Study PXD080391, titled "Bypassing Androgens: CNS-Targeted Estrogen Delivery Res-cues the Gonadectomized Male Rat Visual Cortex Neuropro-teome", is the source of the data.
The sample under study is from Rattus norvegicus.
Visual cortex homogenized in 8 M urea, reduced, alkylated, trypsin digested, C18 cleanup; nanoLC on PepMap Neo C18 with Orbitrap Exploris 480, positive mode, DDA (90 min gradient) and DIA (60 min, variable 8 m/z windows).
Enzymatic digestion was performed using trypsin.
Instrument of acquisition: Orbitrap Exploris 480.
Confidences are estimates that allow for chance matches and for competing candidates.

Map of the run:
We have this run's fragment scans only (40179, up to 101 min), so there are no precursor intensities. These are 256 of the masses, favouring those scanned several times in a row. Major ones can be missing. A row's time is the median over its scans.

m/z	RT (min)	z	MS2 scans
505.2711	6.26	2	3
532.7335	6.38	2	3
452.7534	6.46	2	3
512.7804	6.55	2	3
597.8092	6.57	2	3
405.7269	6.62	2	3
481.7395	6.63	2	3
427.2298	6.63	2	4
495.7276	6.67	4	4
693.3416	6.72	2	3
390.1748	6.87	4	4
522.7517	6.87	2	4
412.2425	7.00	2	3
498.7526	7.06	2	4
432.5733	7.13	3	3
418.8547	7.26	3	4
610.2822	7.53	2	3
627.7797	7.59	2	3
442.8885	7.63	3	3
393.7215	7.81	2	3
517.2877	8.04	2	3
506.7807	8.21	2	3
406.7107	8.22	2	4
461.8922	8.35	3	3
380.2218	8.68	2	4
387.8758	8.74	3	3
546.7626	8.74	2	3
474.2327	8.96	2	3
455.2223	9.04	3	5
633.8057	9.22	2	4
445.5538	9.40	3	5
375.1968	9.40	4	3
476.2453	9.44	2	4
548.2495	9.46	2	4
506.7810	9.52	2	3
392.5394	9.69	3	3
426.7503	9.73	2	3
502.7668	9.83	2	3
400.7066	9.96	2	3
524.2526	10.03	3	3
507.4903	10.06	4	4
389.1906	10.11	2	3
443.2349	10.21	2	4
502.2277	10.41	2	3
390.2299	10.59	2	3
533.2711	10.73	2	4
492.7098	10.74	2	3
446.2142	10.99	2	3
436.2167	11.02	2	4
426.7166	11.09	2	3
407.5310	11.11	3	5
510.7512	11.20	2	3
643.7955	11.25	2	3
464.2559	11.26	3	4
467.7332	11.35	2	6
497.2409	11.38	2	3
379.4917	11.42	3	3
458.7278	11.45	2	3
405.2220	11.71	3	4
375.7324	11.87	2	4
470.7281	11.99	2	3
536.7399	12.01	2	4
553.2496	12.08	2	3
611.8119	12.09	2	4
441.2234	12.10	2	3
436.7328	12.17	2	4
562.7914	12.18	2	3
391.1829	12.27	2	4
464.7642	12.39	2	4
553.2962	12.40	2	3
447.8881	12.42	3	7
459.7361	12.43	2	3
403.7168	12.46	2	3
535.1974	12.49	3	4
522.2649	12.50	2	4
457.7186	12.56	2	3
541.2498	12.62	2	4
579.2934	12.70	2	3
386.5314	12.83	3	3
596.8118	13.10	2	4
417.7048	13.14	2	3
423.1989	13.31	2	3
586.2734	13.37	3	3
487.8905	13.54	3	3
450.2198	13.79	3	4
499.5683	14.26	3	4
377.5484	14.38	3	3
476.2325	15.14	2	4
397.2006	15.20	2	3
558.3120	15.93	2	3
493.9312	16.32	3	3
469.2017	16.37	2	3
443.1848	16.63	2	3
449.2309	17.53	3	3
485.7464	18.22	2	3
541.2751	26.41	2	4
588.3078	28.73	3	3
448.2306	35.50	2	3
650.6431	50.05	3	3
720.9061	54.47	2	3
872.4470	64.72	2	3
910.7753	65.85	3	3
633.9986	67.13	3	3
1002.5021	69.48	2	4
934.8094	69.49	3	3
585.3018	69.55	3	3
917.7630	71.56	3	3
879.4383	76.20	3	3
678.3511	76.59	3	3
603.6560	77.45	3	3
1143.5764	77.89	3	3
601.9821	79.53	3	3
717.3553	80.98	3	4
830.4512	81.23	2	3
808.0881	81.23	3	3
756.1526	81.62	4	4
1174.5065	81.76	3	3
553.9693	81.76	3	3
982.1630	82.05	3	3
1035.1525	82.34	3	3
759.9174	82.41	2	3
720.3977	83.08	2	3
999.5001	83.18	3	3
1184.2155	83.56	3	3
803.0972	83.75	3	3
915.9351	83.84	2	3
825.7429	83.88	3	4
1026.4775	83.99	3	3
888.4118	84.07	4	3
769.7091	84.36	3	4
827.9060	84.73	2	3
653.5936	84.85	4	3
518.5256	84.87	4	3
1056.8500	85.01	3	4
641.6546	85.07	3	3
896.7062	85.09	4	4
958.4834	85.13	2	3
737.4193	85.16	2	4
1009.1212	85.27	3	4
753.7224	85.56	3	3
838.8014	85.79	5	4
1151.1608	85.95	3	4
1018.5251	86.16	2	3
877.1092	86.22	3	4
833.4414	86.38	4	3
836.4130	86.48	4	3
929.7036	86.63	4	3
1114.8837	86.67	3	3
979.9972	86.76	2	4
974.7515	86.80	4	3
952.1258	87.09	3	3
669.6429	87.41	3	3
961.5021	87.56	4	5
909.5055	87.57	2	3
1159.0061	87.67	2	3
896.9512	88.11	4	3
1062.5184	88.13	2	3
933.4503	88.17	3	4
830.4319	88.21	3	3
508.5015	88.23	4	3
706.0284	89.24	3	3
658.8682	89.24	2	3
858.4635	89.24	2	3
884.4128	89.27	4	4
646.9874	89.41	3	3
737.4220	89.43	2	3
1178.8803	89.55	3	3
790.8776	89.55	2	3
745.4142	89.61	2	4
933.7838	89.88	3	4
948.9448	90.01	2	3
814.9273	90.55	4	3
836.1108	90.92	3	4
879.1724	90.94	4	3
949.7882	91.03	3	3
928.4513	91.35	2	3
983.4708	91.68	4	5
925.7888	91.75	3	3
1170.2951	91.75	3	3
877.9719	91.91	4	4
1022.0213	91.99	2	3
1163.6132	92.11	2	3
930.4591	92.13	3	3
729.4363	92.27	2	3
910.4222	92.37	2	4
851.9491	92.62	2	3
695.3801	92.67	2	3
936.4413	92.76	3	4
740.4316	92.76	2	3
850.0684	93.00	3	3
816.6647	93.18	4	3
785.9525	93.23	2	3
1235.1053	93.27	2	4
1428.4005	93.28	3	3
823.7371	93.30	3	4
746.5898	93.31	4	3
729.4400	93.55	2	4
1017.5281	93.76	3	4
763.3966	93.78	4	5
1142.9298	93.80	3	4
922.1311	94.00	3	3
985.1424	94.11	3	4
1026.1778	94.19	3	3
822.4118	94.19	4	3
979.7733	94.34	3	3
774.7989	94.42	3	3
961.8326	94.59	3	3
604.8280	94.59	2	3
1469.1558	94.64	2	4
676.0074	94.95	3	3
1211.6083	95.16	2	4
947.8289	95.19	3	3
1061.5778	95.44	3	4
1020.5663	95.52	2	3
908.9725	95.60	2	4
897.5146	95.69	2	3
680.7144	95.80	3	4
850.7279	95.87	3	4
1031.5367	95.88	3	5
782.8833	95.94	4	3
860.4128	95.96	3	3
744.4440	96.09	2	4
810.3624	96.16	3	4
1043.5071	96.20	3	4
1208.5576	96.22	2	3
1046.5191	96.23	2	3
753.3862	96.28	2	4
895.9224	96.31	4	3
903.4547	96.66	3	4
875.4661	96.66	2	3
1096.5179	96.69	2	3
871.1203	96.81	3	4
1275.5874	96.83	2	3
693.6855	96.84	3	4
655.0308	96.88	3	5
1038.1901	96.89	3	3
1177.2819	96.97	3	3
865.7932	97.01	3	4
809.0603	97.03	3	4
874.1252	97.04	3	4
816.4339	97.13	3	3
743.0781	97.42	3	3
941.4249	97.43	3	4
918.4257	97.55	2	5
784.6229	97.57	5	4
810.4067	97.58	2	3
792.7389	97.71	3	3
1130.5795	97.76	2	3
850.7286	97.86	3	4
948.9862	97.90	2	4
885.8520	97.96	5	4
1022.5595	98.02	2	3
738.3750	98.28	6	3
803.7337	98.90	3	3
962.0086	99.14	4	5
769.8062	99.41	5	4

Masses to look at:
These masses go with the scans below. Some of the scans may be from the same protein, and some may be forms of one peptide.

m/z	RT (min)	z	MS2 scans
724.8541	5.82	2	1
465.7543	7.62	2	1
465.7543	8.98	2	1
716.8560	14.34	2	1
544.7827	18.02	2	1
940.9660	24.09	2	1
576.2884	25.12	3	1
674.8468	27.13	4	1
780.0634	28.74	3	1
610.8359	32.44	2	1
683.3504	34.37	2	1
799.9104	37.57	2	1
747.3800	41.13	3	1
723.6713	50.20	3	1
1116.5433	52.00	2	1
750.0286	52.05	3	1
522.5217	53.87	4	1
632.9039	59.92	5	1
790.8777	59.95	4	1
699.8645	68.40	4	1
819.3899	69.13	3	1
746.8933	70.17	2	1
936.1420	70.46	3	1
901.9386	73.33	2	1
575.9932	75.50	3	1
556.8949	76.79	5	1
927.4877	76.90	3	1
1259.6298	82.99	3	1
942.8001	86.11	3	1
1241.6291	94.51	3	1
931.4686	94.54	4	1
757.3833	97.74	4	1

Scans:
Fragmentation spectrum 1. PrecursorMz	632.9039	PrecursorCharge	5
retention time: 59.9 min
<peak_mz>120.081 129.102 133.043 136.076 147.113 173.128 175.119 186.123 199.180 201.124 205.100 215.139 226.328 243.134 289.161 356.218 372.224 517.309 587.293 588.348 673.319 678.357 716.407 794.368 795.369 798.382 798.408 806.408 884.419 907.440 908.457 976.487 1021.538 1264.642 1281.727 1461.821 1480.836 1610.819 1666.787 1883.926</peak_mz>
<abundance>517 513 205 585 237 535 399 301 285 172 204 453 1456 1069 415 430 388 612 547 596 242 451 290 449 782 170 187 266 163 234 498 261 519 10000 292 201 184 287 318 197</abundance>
Peptide call: NVDKNDEAEYVC[+57.0215]IAENKAGEQDASIHLK
ID confidence: 60%
Runners-up: anything else (40%)
Explained peaks: 147.11 = y1 | 1610.82 = y15 | 1883.93 = y17 | 129.10 = y1-H2O | 186.12 = a2 | 133.04 = imm. C(cam) | 136.08 = imm. Y

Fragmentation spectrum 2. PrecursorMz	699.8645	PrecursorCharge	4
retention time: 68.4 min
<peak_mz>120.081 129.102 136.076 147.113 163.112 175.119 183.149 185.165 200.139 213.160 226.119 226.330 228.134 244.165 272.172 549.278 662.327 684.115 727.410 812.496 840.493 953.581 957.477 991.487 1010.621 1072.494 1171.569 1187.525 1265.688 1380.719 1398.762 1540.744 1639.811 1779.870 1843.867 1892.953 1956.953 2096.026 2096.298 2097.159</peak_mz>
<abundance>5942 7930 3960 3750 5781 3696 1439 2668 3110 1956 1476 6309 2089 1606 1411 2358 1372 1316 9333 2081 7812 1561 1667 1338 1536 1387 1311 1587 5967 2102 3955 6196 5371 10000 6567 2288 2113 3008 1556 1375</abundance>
Peptide call: ERVLTQLLGM[+15.9949]VC[+57.0215]DVRPQVHPNYR
ID confidence: 90%
Explained peaks: 175.12 = y1 | 549.28 = y4 | 1265.69 = y10 | 1380.72 = y11 | 1540.74 = y12 | 1639.81 = y13 | 1843.87 = y15 | 1956.95 = y16 | 727.41 = b6 | 840.49 = b7 | 953.58 = b8 | 1779.87 = y15-CH4SO | 1892.95 = y16-CH4SO | 812.50 = a7 | 185.17 = int(VL-CO) | 200.14 = int(QV-CO) | 213.16 = int(VL) | 226.12 = int(PQ) | 228.13 = int(QV) | 136.08 = imm. Y

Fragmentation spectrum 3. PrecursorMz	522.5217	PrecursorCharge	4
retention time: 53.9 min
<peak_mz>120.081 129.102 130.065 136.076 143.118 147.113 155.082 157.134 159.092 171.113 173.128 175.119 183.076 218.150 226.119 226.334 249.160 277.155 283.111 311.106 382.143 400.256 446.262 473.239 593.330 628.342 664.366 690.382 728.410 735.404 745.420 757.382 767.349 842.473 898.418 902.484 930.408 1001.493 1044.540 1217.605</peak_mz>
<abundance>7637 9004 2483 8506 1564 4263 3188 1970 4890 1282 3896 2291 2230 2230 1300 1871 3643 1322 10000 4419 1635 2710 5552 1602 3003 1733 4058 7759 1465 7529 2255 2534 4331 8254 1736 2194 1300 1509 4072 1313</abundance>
Peptide call: RKGFNEGLWEIENNPGVK
ID confidence: 90%
Explained peaks: 147.11 = y1 | 400.26 = y4 | 628.34 = y6 | 757.38 = y7 | 902.48 = b8 | 1217.61 = b10 | 129.10 = y1-H2O | 120.08 = imm. F | 159.09 = imm. W

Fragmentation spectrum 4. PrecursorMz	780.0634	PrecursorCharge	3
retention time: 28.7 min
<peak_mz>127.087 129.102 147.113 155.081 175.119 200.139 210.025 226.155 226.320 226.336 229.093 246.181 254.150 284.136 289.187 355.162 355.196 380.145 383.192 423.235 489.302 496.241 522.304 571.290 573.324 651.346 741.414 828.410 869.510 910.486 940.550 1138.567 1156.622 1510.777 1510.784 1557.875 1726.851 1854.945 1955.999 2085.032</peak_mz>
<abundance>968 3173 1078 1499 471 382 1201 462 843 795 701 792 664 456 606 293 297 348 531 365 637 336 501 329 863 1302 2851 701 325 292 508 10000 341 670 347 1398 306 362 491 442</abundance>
Peptide call: GPVETKSEPQESEAKPAPTEVK
ID confidence: 99%
Explained peaks: 147.11 = y1 | 246.18 = y2 | 573.32 = y5 | 741.41 = y7 | 869.51 = y8 | 940.55 = y9 | 1156.62 = y11 | 1510.78 = y14 | 1726.85 = y16 | 1854.95 = y17 | 1956.00 = y18 | 2085.03 = y19 | 155.08 = b2 | 254.15 = b3 | 383.19 = b4 | 828.41 = b8 | 129.10 = y1-H2O | 127.09 = a2 | 226.16 = a3 | 355.20 = a4 | 355.16 = int(EPQ) | 496.24 = int(PAPTE)

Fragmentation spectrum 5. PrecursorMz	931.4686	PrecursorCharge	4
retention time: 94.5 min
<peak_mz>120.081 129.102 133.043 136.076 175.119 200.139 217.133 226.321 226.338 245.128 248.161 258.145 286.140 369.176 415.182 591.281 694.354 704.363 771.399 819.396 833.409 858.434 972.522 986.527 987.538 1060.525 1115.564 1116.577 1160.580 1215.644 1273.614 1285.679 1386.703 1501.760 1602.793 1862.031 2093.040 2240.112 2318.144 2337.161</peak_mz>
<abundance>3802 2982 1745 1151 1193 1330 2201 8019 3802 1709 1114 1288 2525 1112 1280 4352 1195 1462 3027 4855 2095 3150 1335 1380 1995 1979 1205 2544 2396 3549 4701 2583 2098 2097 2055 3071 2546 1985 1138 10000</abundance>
Peptide call: DGIEPGHIPGSVNIPFTEFLTSEGLEKSPEEIQR
ID confidence: 90%
Explained peaks: 175.12 = y1 | 771.40 = y6 | 858.43 = y7 | 986.53 = y8 | 1115.56 = y9 | 1285.68 = y11 | 1501.76 = y13 | 1602.79 = y14 | 2093.04 = y18 | 2240.11 = y19 | 2337.16 = y20 | 286.14 = b3 | 415.18 = b4 | 819.40 = b8 | 1273.61 = b13 | 1386.70 = b14 | 1160.58 = y20-NH3++ | 258.15 = a3 | 217.13 = int(PF-CO) | 245.13 = int(PF) | 120.08 = imm. F

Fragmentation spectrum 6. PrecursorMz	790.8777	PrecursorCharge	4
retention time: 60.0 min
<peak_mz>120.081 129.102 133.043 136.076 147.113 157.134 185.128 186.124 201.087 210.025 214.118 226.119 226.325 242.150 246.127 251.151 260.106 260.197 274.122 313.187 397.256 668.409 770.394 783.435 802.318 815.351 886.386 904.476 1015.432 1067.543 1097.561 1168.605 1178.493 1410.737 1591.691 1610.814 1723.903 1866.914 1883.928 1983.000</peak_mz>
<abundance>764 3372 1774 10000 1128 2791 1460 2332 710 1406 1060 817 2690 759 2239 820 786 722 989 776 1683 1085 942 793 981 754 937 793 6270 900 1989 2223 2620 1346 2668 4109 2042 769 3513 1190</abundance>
Peptide call: NVDKNDEAEYVC[+57.0215]IAENKAGEQDASIHLK
ID confidence: 99%
Explained peaks: 147.11 = y1 | 260.20 = y2 | 397.26 = y3 | 668.41 = y6 | 783.44 = y7 | 1097.56 = y10 | 1168.61 = y11 | 1410.74 = y13 | 770.39 = y14++ | 1610.81 = y15 | 1723.90 = y16 | 1883.93 = y17 | 1983.00 = y18 | 214.12 = b2 | 815.35 = b7 | 886.39 = b8 | 1015.43 = b9 | 1178.49 = b10 | 129.10 = y1-H2O | 1866.91 = y17-NH3 | 186.12 = a2 | 157.13 = int(IA-CO) | 185.13 = int(IA) | 201.09 = int(EA) | 246.13 = int(C[+57.0215]I-CO) | 251.15 = int(IH) | 260.11 = int(VC[+57.0215]) | 274.12 = int(C[+57.0215]I) | 133.04 = imm. C(cam) | 136.08 = imm. Y

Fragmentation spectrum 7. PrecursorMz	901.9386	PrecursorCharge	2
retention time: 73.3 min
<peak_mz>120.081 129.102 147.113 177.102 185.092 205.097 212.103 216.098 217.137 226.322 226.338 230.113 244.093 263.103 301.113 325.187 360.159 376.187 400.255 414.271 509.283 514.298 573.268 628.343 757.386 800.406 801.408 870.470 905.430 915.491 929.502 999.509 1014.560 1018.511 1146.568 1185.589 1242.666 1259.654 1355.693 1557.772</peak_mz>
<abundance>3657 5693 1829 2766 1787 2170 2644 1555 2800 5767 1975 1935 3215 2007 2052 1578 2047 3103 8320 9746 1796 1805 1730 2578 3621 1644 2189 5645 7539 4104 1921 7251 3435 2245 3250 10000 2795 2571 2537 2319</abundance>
Relative to scan 3, this peptide measures about 284.20 Da lighter. The peaks in common include that scan's y1, y4, y6 and y7.
Peptide call: GFNEGLWEIENNPGVK
ID confidence: 99%
Explained peaks: 147.11 = y1 | 400.26 = y4 | 514.30 = y5 | 628.34 = y6 | 757.39 = y7 | 870.47 = y8 | 999.51 = y9 | 1185.59 = y10 | 1355.69 = y12 | 205.10 = b2 | 129.10 = y1-H2O | 177.10 = a2 | 301.11 = int(NEG) | 120.08 = imm. F
Another precursor seems to contribute: LGPNYLQIPVNC[+57.0215]PYR [z=2] - 905.43 = y7 | 1018.51 = y8 | 1146.57 = y9 | 1259.65 = y10

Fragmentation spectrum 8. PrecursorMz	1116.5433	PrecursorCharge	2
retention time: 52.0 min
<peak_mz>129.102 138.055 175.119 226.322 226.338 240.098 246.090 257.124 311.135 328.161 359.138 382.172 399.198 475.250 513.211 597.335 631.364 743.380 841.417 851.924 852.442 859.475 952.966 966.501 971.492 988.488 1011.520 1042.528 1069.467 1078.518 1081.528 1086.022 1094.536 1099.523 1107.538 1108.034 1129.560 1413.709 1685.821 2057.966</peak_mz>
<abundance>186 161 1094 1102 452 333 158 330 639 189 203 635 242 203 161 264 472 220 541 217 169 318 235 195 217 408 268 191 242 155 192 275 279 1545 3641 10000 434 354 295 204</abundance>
Peptide call: QQAAMGSQGNLSAEVEQATRR
ID confidence: 90%
Explained peaks: 175.12 = y1 | 631.36 = y5 | 859.48 = y7 | 851.92 = y16++ | 952.97 = y18++ | 988.49 = y19++ | 257.12 = b2 | 328.16 = b3 | 399.20 = b4 | 2057.97 = b20 | 743.38 = y6-NH3 | 971.49 = y8-NH3 | 1042.53 = y9-NH3 | 1129.56 = y10-NH3 | 1413.71 = y13-NH3 | 1685.82 = y16-NH3 | 240.10 = b2-NH3 | 311.14 = b3-NH3 | 382.17 = b4-NH3 | 513.21 = b5-NH3 | 1069.47 = b11-NH3 | 1107.54 = precursor-H2O++ | 1108.03 = precursor-NH3++

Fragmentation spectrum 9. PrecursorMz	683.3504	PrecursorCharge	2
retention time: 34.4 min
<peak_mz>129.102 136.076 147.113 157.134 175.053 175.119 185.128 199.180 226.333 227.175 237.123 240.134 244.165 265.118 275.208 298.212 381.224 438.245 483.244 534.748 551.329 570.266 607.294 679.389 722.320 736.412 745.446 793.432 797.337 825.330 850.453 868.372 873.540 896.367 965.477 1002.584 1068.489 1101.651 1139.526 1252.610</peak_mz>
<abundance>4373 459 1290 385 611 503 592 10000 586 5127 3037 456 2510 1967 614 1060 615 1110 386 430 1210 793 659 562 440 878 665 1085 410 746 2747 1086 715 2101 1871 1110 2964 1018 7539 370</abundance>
Peptide call: IIACDGGGGALGHPK
ID confidence: 99%
Explained peaks: 147.11 = y1 | 244.17 = y2 | 381.22 = y3 | 438.25 = y4 | 551.33 = y5 | 679.39 = y7 | 736.41 = y8 | 793.43 = y9 | 850.45 = y10 | 965.48 = y11 | 483.24 = y11++ | 1068.49 = y12 | 534.75 = y12++ | 1139.53 = y13 | 570.27 = y13++ | 1252.61 = y14 | 227.18 = b2 | 298.21 = b3 | 129.10 = y1-H2O | 199.18 = a2 | 157.13 = int(IA-CO) | 175.05 = int(AC) | 185.13 = int(IA)

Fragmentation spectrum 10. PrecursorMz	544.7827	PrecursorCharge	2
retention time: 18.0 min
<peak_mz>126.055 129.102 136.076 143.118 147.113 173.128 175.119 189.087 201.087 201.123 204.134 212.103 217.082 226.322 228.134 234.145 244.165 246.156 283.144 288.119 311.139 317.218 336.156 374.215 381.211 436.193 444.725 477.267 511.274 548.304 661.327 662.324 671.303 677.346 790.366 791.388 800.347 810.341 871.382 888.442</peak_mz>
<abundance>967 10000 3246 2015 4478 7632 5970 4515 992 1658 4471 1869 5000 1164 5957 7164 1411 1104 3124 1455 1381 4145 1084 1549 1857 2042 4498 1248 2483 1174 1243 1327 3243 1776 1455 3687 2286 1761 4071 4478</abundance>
Peptide call: TVPNEATQTK
ID confidence: 99%
Explained peaks: 147.11 = y1 | 477.27 = y4 | 548.30 = y5 | 677.35 = y6 | 791.39 = y7 | 888.44 = y8 | 444.73 = y8++ | 201.12 = b2 | 129.10 = y1-H2O | 173.13 = a2

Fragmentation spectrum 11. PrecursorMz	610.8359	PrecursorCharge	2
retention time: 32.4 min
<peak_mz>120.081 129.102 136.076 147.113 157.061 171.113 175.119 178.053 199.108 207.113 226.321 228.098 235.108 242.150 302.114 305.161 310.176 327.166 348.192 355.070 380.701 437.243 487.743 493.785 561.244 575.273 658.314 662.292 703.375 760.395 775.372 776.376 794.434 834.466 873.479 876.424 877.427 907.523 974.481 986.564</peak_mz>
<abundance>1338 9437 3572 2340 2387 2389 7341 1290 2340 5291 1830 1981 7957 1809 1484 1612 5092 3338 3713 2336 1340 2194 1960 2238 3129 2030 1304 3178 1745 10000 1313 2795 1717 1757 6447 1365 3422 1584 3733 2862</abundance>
Peptide call: AYLLGKEEAAR
ID confidence: 99%
Explained peaks: 175.12 = y1 | 575.27 = y5 | 703.38 = y6 | 760.40 = y7 | 380.70 = y7++ | 873.48 = y8 | 437.24 = y8++ | 986.56 = y9 | 493.79 = y9++ | 235.11 = b2 | 348.19 = b3 | 207.11 = a2 | 171.11 = int(LG) | 136.08 = imm. Y
Another precursor seems to contribute: SSAPTITPEC[+57.0215]R [z=2] - 561.24 = y4 | 662.29 = y5 | 775.37 = y6 | 876.42 = y7

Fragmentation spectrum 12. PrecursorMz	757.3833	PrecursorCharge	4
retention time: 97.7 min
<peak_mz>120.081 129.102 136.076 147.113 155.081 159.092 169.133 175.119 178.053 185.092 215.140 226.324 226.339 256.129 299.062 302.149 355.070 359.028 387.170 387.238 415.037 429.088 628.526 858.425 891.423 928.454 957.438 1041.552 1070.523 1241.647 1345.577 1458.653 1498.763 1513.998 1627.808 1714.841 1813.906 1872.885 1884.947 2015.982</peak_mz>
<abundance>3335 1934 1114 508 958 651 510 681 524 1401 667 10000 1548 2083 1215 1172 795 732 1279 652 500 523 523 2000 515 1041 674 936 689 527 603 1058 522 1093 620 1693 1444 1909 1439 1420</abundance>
Peptide call: LKGIEEEEILPGFILC[+57.0215]DLNNLC[+57.0215]HSGR
ID confidence: 90%
Explained peaks: 175.12 = y1 | 957.44 = y8 | 1070.52 = y9 | 1345.58 = y11 | 1458.65 = y12 | 1872.89 = y16 | 928.45 = b8 | 1041.55 = b9 | 302.15 = y3-NH3 | 120.08 = imm. F

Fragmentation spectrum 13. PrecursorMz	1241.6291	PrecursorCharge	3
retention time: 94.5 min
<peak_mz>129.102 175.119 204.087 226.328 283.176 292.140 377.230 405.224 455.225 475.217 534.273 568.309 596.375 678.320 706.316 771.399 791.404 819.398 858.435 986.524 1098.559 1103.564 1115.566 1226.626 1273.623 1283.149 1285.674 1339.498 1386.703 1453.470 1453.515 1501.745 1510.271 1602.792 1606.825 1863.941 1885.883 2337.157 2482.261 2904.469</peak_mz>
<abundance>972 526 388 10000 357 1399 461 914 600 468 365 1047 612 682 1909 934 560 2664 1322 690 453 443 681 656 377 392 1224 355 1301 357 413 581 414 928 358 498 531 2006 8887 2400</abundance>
The same neutral mass as scan 5, at another charge and at about the same time. Shared peaks include scan 5's y6, y7, y8, y9, y11, y13, y14 and y20.
Peptide call: DGIEPGHIPGSVNIPFTEFLTSEGLEKSPEEIQR
ID confidence: 90%
Explained peaks: 175.12 = y1 | 771.40 = y6 | 858.44 = y7 | 986.52 = y8 | 1115.57 = y9 | 1285.67 = y11 | 1501.75 = y13 | 1602.79 = y14 | 2337.16 = y20 | 2904.47 = y26 | 706.32 = b7 | 819.40 = b8 | 1273.62 = b13 | 1386.70 = b14 | 678.32 = a7 | 791.40 = a8 | 292.14 = int(PGH) | 405.22 = int(PGHI) | 455.23 = int(PGSVN) | 475.22 = int(PFTE) | 568.31 = int(PGSVNI)

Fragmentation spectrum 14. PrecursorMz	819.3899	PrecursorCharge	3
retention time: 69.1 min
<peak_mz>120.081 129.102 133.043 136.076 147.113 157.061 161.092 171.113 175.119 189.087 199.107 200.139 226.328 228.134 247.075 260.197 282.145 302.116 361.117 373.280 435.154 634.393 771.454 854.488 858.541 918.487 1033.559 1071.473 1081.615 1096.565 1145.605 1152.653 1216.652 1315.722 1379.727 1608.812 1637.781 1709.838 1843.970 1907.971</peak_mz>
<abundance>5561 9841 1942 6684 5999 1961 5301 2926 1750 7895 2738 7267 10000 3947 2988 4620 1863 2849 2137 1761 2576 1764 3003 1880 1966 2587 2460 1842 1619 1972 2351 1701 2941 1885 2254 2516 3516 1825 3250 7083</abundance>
Peptide call: STMDNPTTTQYANLM[+15.9949]HNFILK
ID confidence: 99%
Explained peaks: 147.11 = y1 | 260.20 = y2 | 373.28 = y3 | 634.39 = y5 | 771.45 = y6 | 918.49 = y7 | 1145.61 = y9 | 1216.65 = y10 | 1379.73 = y11 | 1608.81 = y13 | 1907.97 = y16 | 189.09 = b2 | 435.15 = b4 | 129.10 = y1-H2O | 854.49 = y7-CH4SO | 1081.62 = y9-CH4SO | 1152.65 = y10-CH4SO | 1315.72 = y11-CH4SO | 1843.97 = y16-CH4SO | 302.12 = b3-H2O | 161.09 = a2 | 171.11 = int(PT-CO) | 199.11 = int(PT) | 200.14 = int(NL-CO) | 228.13 = int(NL) | 247.08 = int(MD) | 361.12 = int(MDN) | 120.08 = imm. F | 136.08 = imm. Y

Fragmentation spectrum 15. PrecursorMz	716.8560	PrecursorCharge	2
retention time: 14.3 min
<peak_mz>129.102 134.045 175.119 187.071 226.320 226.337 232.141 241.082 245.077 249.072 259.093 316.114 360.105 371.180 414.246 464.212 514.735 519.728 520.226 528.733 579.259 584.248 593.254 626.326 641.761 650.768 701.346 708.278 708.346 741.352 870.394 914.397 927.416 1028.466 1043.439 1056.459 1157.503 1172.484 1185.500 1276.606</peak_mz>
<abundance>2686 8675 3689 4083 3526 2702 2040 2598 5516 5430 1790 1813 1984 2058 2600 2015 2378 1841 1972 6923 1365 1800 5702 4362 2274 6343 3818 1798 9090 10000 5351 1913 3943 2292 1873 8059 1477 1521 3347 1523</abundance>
Peptide call: RQVQGMQSSQQR
ID confidence: 60%
Runners-up: anything else (40%)
Explained peaks: 175.12 = y1 | 1276.61 = y11 | 708.35 = precursor-NH3++
Another precursor seems to contribute: KREPDDEGEEDD [z=2] - 134.05 = y1 | 249.07 = y2 | 414.25 = b3 | 626.33 = b5 | 741.35 = b6 | 870.39 = b7 | 927.42 = b8 | 1056.46 = b9 | 1185.50 = b10

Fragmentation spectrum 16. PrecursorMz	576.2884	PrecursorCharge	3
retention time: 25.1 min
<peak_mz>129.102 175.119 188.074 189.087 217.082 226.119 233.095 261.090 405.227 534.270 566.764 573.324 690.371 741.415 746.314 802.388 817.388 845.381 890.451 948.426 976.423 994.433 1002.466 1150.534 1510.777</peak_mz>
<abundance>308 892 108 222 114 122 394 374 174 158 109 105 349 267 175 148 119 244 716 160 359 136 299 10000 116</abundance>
Against scan 4, this peptide measures about 611.32 Da lighter. Shared peaks include that scan's y5, y7 and y14. Shifted by that mass: scan 4's b8 to 217.08 (b2 here).
Peptide call: SEPQESEAKPAPTEVK
ID confidence: 60%
Runners-up: anything else (40%)
Explained peaks: 573.32 = y5 | 741.42 = y7 | 1510.78 = y14 | 217.08 = b2 | 129.10 = y1-H2O | 189.09 = a2
Another precursor seems to contribute: MEAEREVMR [z=2] - 175.12 = y1 | 261.09 = b2 | 405.23 = y3 | 534.27 = y4 | 690.37 = y5 | 746.31 = b6 | 845.38 = b7 | 890.45 = y7 | 976.42 = b8

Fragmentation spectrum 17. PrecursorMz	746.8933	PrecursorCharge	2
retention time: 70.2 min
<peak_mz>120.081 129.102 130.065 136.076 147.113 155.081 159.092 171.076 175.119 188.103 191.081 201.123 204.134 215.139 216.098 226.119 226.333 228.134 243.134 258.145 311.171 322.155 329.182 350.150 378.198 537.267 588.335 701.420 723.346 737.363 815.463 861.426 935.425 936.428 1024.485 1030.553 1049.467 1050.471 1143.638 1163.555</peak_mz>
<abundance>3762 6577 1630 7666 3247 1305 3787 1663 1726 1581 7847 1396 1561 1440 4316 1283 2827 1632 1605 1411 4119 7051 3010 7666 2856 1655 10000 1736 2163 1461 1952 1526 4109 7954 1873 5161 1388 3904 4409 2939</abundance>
Peptide call: YWLSQNLPISSGK
ID confidence: 99%
Explained peaks: 147.11 = y1 | 204.13 = y2 | 378.20 = y4 | 588.34 = y6 | 701.42 = y7 | 815.46 = y8 | 1030.55 = y10 | 1143.64 = y11 | 350.15 = b2 | 129.10 = y1-H2O | 322.16 = a2 | 188.10 = int(SQ-CO) | 201.12 = int(LS) | 216.10 = int(SQ) | 228.13 = int(NL) | 311.17 = int(LSQ-H2O) | 329.18 = int(LSQ) | 136.08 = imm. Y | 159.09 = imm. W

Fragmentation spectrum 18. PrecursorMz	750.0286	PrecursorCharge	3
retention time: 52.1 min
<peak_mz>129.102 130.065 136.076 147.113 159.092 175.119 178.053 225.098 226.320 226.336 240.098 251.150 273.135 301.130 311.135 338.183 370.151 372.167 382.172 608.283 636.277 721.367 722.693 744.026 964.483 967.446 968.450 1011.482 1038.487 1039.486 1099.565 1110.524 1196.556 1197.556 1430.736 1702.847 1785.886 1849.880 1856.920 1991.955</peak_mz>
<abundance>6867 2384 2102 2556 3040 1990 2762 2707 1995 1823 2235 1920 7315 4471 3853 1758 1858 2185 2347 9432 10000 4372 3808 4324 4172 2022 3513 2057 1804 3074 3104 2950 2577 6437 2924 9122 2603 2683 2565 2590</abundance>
Peptide call: QQAAM[+15.9949]GSQGNLSAEVEQATRR
ID confidence: 90%
Explained peaks: 175.12 = y1 | 1430.74 = y13 | 1702.85 = y16 | 1849.88 = y17 | 1991.96 = y19 | 1785.89 = y17-CH4SO | 1856.92 = y18-CH4SO | 240.10 = b2-NH3 | 311.14 = b3-NH3 | 382.17 = b4-NH3 | 744.03 = precursor-H2O+++

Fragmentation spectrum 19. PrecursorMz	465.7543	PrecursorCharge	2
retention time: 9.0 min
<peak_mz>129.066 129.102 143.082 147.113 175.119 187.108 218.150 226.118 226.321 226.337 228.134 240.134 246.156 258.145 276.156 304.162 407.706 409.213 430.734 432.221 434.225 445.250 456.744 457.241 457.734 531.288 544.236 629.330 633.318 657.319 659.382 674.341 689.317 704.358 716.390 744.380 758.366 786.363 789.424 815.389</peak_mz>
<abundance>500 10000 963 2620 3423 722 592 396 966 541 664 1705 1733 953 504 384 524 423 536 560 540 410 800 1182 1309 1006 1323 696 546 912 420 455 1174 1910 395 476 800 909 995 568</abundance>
Peptide call: AAEKVADAR
ID confidence: 99%
Explained peaks: 175.12 = y1 | 246.16 = y2 | 432.22 = y4 | 531.29 = y5 | 659.38 = y6 | 143.08 = b2 | 456.74 = precursor-H2O++ | 457.24 = precursor-NH3++

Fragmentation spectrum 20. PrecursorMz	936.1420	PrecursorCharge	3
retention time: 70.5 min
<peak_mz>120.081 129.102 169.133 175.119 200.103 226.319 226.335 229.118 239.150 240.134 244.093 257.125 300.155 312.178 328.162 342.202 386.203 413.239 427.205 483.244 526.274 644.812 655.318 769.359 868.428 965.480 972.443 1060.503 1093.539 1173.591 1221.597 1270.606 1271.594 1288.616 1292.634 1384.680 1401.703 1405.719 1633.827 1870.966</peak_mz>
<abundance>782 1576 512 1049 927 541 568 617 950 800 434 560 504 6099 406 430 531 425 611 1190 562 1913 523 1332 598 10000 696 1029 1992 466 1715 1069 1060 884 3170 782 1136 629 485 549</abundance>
Peptide call: QKEVNENFAIDLIAQQPVNEVDHR
ID confidence: 99%
Explained peaks: 175.12 = y1 | 312.18 = y2 | 427.21 = y3 | 526.27 = y4 | 655.32 = y5 | 328.16 = y5++ | 769.36 = y6 | 868.43 = y7 | 965.48 = y8 | 483.24 = y8++ | 1093.54 = y9 | 1221.60 = y10 | 1292.63 = y11 | 1405.72 = y12 | 1633.83 = y14 | 386.20 = b3 | 1060.50 = b9 | 1173.59 = b10 | 1288.62 = b11 | 644.81 = b11++ | 1401.70 = b12 | 239.15 = b2-H2O | 240.13 = b2-NH3 | 120.08 = b2-H2O++ | 972.44 = b8-NH3 | 1270.61 = b11-H2O | 1271.59 = b11-NH3 | 1384.68 = b12-NH3 | 200.10 = int(AQ) | 229.12 = int(EV) | 244.09 = int(NE) | 257.13 = int(QQ) | 300.16 = int(AID) | 342.20 = int(IDL) | 413.24 = int(AIDL)

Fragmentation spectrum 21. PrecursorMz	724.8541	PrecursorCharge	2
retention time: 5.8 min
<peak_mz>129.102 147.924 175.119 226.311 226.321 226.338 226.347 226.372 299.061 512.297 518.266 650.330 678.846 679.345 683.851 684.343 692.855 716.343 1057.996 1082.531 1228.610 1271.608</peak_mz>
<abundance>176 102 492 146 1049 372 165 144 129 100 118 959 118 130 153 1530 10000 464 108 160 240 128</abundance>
Peptide call: RQVQGM[+15.9949]QSSQQR
ID confidence: 90%
Explained peaks: 175.12 = y1 | 518.27 = y4 | 512.30 = b4 | 716.34 = b6 | 1228.61 = y11-CH4SO | 1082.53 = b10-CH4SO | 692.86 = precursor-CH4SO++

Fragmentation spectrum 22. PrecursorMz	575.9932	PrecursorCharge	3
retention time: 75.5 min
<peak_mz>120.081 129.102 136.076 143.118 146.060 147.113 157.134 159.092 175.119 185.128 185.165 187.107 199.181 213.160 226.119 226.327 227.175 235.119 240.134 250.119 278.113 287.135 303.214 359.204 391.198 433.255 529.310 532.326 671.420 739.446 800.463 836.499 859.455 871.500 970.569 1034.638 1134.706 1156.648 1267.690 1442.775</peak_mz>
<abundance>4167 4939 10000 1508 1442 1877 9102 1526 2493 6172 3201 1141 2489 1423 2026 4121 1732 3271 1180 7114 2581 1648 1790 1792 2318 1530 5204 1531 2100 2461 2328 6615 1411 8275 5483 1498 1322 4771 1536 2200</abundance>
Peptide call: ALVSAQWVAEALKSPR
ID confidence: 99%
Explained peaks: 175.12 = y1 | 359.20 = y3 | 671.42 = y6 | 800.46 = y7 | 871.50 = y8 | 970.57 = y9 | 1156.65 = y10 | 1442.78 = y13 | 185.13 = b2 | 1267.69 = y11-NH3 | 157.13 = a2 | 287.14 = int(SAQ) | 159.09 = imm. W
Another precursor seems to contribute: NYLLVYYPHVVVPPLPEKR [z=4] - 278.11 = b2 | 303.21 = y2 | 391.20 = b3 | 529.31 = y4 | 739.45 = y6 | 836.50 = y7 | 1034.64 = y9

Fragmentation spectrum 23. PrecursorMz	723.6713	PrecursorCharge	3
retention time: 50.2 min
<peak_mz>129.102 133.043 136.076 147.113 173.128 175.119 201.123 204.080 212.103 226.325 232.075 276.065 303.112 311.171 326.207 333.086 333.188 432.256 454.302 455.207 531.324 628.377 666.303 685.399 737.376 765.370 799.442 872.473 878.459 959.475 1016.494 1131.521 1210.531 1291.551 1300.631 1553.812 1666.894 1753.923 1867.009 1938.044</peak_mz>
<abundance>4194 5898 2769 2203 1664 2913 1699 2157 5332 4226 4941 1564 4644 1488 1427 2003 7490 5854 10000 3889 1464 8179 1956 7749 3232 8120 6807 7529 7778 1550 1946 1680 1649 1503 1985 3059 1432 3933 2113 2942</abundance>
Peptide call: SMVHPNVIC[+57.0215]DGC[+57.0215]NGPVVGTR
ID confidence: 99%
Explained peaks: 175.12 = y1 | 333.19 = y3 | 432.26 = y4 | 531.32 = y5 | 628.38 = y6 | 685.40 = y7 | 799.44 = y8 | 959.48 = y9 | 1016.49 = y10 | 1131.52 = y11 | 1291.55 = y12 | 455.21 = b4 | 666.30 = b6 | 765.37 = b7 | 878.46 = b8 | 1210.53 = b11 | 737.38 = a7 | 212.10 = int(PN) | 276.07 = int(C[+57.0215]D) | 311.17 = int(PNV) | 333.09 = int(C[+57.0215]DG) | 133.04 = imm. C(cam)
Another precursor seems to contribute: AC[+57.0215]ALSIAESC[+57.0215]RPGDKVPPIK [z=3] - 147.11 = y1 | 232.08 = b2 | 303.11 = b3 | 454.30 = y4 | 1553.81 = y14 | 1666.89 = y15 | 1753.92 = y16 | 1867.01 = y17 | 1938.04 = y18

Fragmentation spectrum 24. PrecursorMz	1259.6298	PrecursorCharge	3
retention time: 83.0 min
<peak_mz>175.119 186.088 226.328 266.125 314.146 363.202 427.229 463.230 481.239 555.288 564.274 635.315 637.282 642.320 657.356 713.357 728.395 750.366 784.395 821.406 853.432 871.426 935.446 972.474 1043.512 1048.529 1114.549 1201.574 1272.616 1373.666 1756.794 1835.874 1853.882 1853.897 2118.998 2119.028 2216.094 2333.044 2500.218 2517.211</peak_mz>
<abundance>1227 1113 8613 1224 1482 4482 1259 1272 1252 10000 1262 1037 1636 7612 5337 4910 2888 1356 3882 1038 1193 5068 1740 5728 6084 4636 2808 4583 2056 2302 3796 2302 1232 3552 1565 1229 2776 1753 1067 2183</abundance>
Peptide call: GQQLVMMPNKHNVEVLGILSDDVETDSVAPGENLK
ID confidence: 60%
Runners-up: anything else (40%)
Explained peaks: 657.36 = y6 | 728.40 = y7 | 186.09 = b2 | 314.15 = b3 | 427.23 = b4 | 853.43 = b15++ | 555.29 = b10-H2O++

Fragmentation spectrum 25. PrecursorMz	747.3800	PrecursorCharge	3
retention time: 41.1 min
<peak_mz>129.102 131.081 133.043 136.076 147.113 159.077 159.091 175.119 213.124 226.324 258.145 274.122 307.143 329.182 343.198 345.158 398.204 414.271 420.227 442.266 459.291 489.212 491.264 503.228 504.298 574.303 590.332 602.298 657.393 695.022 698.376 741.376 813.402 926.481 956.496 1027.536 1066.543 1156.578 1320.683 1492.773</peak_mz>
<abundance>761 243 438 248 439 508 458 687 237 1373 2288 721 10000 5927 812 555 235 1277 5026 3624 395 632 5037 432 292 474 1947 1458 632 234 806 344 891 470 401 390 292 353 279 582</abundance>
Peptide call: ASWTRPEKQETLDGHMVVR
ID confidence: 99%
Explained peaks: 175.12 = y1 | 504.30 = y4 | 698.38 = y6 | 813.40 = y7 | 926.48 = y8 | 1027.54 = y9 | 1156.58 = y10 | 159.08 = b2 | 345.16 = b3 | 956.50 = b8 | 398.20 = y7-H2O++ | 1066.54 = b9-H2O | 131.08 = a2 | 741.38 = precursor-H2O+++ | 159.09 = imm. W

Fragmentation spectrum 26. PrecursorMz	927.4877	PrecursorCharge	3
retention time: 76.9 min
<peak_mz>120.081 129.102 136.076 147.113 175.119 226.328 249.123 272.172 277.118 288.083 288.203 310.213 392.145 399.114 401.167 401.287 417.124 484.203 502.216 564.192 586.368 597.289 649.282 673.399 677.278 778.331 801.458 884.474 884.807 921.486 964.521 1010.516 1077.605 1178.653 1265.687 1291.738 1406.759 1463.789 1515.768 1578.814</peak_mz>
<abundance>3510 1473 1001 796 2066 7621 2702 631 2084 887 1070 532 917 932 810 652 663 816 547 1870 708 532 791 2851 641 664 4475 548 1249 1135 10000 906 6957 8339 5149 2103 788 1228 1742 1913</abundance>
Peptide call: ERVLTQLLGMVC[+57.0215]DVRPQVHPNYR
ID confidence: 60%
Runners-up: anything else (40%)
Explained peaks: 175.12 = y1 | 1010.52 = y8 | 1265.69 = y10 | 884.47 = y22+++ | 1515.77 = b13 | 921.49 = precursor-H2O+++ | 136.08 = imm. Y | 884.81 = y22+++ M+1
Another precursor seems to contribute: FEDGDLTLYQSNAILR [z=2] - 277.12 = b2 | 288.20 = y2 | 392.15 = b3 | 401.29 = y3 | 564.19 = b5 | 586.37 = y5 | 673.40 = y6 | 677.28 = b6 | 778.33 = b7 | 801.46 = y7 | 964.52 = y8 | 1077.61 = y9 | 1178.65 = y10 | 1291.74 = y11 | 1406.76 = y12 | 1463.79 = y13 | 1578.81 = y14

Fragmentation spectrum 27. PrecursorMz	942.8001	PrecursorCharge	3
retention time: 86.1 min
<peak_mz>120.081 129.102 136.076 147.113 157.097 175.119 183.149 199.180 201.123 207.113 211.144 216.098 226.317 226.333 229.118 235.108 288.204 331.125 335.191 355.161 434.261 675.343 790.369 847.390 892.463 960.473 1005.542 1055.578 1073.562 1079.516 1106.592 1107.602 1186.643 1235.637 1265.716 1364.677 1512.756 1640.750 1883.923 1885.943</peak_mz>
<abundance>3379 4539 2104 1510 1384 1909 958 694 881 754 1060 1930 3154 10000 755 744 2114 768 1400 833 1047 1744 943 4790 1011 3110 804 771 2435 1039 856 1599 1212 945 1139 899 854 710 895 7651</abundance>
Peptide call: NTDYFSQLKDNSNIILLGDSQGDLR
ID confidence: 90%
Explained peaks: 175.12 = y1 | 288.20 = y2 | 675.34 = y6 | 790.37 = y7 | 847.39 = y8 | 960.47 = y9 | 1073.56 = y10 | 1186.64 = y11 | 216.10 = b2 | 331.13 = b3 | 1640.75 = b14 | 1079.52 = b9-H2O | 120.08 = imm. F | 136.08 = imm. Y
Another precursor seems to contribute: VGESFEETLEETVVSTK [z=2] - 147.11 = y1 | 157.10 = b2 | 335.19 = y3 | 434.26 = y4 | 892.46 = y8 | 1005.54 = y9 | 1106.59 = y10 | 1235.64 = y11 | 1364.68 = y12

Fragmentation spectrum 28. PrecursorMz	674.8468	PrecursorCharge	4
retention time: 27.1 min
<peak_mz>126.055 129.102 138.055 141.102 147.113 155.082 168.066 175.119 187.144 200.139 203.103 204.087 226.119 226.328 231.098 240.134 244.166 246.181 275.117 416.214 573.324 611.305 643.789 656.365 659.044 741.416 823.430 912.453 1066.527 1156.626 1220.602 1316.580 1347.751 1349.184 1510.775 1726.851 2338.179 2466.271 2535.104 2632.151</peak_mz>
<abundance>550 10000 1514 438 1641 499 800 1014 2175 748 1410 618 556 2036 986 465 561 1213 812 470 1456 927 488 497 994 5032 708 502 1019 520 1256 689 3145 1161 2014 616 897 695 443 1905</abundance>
Compared with scan 4, the neutral mass is about 358.19 Da heavier. The peaks in common include that scan's y1, y2, y5, y7, y11, y14 and y16.
Peptide call: TEKGPVETKSEPQESEAKPAPTEVK
ID confidence: 90%
Explained peaks: 147.11 = y1 | 246.18 = y2 | 573.32 = y5 | 741.42 = y7 | 1156.63 = y11 | 1510.78 = y14 | 1726.85 = y16 | 2338.18 = y22 | 2466.27 = y23 | 231.10 = b2 | 416.21 = b4 | 129.10 = y1-H2O | 203.10 = a2

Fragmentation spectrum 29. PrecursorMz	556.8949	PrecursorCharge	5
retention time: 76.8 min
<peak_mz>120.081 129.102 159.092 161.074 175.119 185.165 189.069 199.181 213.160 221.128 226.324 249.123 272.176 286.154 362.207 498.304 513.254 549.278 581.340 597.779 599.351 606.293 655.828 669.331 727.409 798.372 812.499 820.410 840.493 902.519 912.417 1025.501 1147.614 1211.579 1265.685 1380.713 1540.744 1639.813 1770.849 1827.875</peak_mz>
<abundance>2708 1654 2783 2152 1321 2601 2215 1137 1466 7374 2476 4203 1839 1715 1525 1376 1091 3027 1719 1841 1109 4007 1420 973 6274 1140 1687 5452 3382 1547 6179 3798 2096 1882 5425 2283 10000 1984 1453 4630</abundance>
Compared with scan 2, the neutral mass is about 15.99 Da lighter. Recurring here: that scan's b6, b7, y1, y4, y10, y11, y12 and y13. Shifted by that mass: scan 2's y15 to 1827.88.
Peptide call: ERVLTQLLGMVC[+57.0215]DVRPQVHPNYR
ID confidence: 99%
Explained peaks: 175.12 = y1 | 549.28 = y4 | 1265.69 = y10 | 1380.71 = y11 | 1540.74 = y12 | 1639.81 = y13 | 820.41 = y13++ | 1770.85 = y14 | 1827.88 = y15 | 286.15 = b2 | 498.30 = b4 | 599.35 = b5 | 727.41 = b6 | 840.49 = b7 | 581.34 = b5-H2O | 812.50 = a7 | 161.07 = int(GM-CO) | 185.17 = int(VL-CO) | 189.07 = int(GM) | 213.16 = int(VL)

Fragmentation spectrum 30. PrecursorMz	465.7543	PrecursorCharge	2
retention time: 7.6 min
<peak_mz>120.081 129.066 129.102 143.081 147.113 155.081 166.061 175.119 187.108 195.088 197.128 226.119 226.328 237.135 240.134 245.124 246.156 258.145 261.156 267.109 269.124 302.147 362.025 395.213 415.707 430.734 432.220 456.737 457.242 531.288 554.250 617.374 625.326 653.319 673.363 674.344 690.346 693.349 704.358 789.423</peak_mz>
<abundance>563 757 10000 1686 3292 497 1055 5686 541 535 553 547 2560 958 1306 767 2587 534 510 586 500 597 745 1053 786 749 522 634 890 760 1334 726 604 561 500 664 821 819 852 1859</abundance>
Same precursor as scan 19. Shared peaks include that scan's b2, y1, y2, y4 and y5.
Peptide call: AAEKVADAR
ID confidence: 99%
Explained peaks: 175.12 = y1 | 246.16 = y2 | 432.22 = y4 | 531.29 = y5 | 143.08 = b2 | 457.24 = precursor-NH3++

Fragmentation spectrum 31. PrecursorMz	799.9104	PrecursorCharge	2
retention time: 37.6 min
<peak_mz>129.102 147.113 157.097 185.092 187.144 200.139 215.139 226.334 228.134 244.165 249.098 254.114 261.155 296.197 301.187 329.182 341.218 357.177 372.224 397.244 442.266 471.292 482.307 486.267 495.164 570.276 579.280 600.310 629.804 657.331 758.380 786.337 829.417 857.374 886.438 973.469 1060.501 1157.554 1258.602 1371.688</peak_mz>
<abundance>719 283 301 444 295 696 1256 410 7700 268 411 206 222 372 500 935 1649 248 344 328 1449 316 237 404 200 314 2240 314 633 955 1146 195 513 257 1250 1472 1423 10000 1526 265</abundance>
Peptide call: LNITPSSGATGNNAGPK
ID confidence: 99%
Explained peaks: 147.11 = y1 | 244.17 = y2 | 301.19 = y3 | 372.22 = y4 | 486.27 = y5 | 600.31 = y6 | 657.33 = y7 | 758.38 = y8 | 829.42 = y9 | 886.44 = y10 | 973.47 = y11 | 1060.50 = y12 | 1157.55 = y13 | 579.28 = y13++ | 1258.60 = y14 | 629.80 = y14++ | 1371.69 = y15 | 228.13 = b2 | 341.22 = b3 | 442.27 = b4 | 129.10 = y1-H2O | 570.28 = y13-H2O++ | 200.14 = a2 | 157.10 = int(PS-CO) | 185.09 = int(PS) | 187.14 = int(IT-CO) | 215.14 = int(IT) | 329.18 = int(NIT)

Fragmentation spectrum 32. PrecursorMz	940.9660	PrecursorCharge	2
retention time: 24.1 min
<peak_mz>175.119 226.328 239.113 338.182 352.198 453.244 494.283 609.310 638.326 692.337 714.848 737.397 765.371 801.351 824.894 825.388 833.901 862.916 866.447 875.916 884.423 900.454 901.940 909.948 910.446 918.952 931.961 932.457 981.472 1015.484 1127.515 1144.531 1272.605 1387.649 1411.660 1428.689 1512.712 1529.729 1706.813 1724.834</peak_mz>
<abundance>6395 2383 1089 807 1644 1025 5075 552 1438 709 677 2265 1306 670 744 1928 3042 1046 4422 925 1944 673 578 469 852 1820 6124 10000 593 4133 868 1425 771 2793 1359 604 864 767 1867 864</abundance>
Peptide call: ITHTGQVYDEKDYRR
ID confidence: 99%
Explained peaks: 175.12 = y1 | 494.28 = y3 | 609.31 = y4 | 866.45 = y6 | 981.47 = y7 | 1428.69 = y11 | 714.85 = y11++ | 1529.73 = y12 | 765.37 = y12++ | 833.90 = y13++ | 884.42 = y14++ | 352.20 = b3 | 453.24 = b4 | 638.33 = b6 | 737.40 = b7 | 900.45 = b8 | 1015.48 = b9 | 1144.53 = b10 | 1387.65 = b12 | 1706.81 = b14 | 1411.66 = y11-NH3 | 1512.71 = y12-NH3 | 824.89 = y13-H2O++ | 825.39 = y13-NH3++ | 875.92 = y14-NH3++ | 931.96 = precursor-H2O++ | 932.46 = precursor-NH3++ | 239.11 = int(TH)

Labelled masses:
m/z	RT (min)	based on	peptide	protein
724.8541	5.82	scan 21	RQVQGM[+15.9949]QSSQQR	Atp6v1g2
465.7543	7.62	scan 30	AAEKVADAR	Atp6v1g2
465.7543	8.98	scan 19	AAEKVADAR	Atp6v1g2
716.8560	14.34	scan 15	RQVQGMQSSQQR (uncertain)	Atp6v1g2, if the peptide is right
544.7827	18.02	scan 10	TVPNEATQTK	Ncam1
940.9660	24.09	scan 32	ITHTGQVYDEKDYRR	Ndufs6
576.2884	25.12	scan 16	SEPQESEAKPAPTEVK (uncertain)	Ncam1, if the peptide is right
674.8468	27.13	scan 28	TEKGPVETKSEPQESEAKPAPTEVK	a variant or close relative of Ncam1
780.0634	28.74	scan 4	GPVETKSEPQESEAKPAPTEVK	Ncam1
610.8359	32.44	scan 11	AYLLGKEEAAR	Sqstm1
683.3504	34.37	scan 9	IIACDGGGGALGHPK	Ndufs6
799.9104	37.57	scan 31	LNITPSSGATGNNAGPK	Ndrg1
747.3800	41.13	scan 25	ASWTRPEKQETLDGHMVVR	Ncam1
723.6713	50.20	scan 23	SMVHPNVIC[+57.0215]DGC[+57.0215]NGPVVGTR	Sqstm1
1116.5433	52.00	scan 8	QQAAMGSQGNLSAEVEQATRR	Atp6v1g2
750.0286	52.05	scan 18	QQAAM[+15.9949]GSQGNLSAEVEQATRR	Atp6v1g2
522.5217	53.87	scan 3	RKGFNEGLWEIENNPGVK	Hdgfl3
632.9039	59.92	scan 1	NVDKNDEAEYVC[+57.0215]IAENKAGEQDASIHLK (uncertain)	Ncam1, if the peptide is right
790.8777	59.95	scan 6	NVDKNDEAEYVC[+57.0215]IAENKAGEQDASIHLK	Ncam1
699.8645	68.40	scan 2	ERVLTQLLGM[+15.9949]VC[+57.0215]DVRPQVHPNYR	Atp6v1g2
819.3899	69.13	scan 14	STMDNPTTTQYANLM[+15.9949]HNFILK	Dynlrb1
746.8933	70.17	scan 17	YWLSQNLPISSGK	Mpst
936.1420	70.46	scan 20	QKEVNENFAIDLIAQQPVNEVDHR	Ndufs6
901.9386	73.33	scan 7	GFNEGLWEIENNPGVK	Hdgfl3
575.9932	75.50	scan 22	ALVSAQWVAEALKSPR	Mpst
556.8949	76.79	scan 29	ERVLTQLLGMVC[+57.0215]DVRPQVHPNYR	Atp6v1g2
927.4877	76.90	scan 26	ERVLTQLLGMVC[+57.0215]DVRPQVHPNYR (uncertain)	Atp6v1g2, if the peptide is right
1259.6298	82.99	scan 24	GQQLVMMPNKHNVEVLGILSDDVETDSVAPGENLK (uncertain)	Gspt1, if the peptide is right
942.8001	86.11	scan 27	NTDYFSQLKDNSNIILLGDSQGDLR	Nt5c3a
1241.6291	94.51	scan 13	DGIEPGHIPGSVNIPFTEFLTSEGLEKSPEEIQR	Mpst
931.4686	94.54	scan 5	DGIEPGHIPGSVNIPFTEFLTSEGLEKSPEEIQR	Mpst
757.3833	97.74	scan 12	LKGIEEEEILPGFILC[+57.0215]DLNNLC[+57.0215]HSGR	Gspt1

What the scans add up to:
- Scans 2, 8, 18, 19, 21, 29 and 30: 4 peptides of V-type proton ATPase subunit G (Atp6v1g2, F7EMR7). These scans cover residues 18-26, 59-90 and 93-115 of its 118 residues. Scans 15 and 26 may belong here too.
- Scans 3 and 7: 2 peptides of Hepatoma-derived growth factor-related protein 3 (Hdgfl3, Q923W4). These scans cover residues 78-95 of its 202 residues.
- Scans 4, 6, 10, 25 and 28: 5 peptides of Neural cell adhesion molecule 1 (Ncam1, P13596) or of its close relatives. Scans 1 and 16 may belong here too.
- Scans 5, 13, 17 and 22: 3 peptides of 3-mercaptopyruvate sulfurtransferase (Mpst, P97532). These scans cover residues 9-24, 134-146 and 198-231 of its 297 residues.
- Scans 9, 20 and 32: 3 peptides of NADH dehydrogenase [ubiquinone] iron-sulfur protein 6, mitochondrial (Ndufs6, D3ZCZ9). These scans cover residues 31-45 and 52-90 of its 116 residues.
- Scans 11 and 23: 2 peptides of Sequestosome-1 (Sqstm1, O08623). These scans cover residues 8-18 and 117-136 of its 439 residues.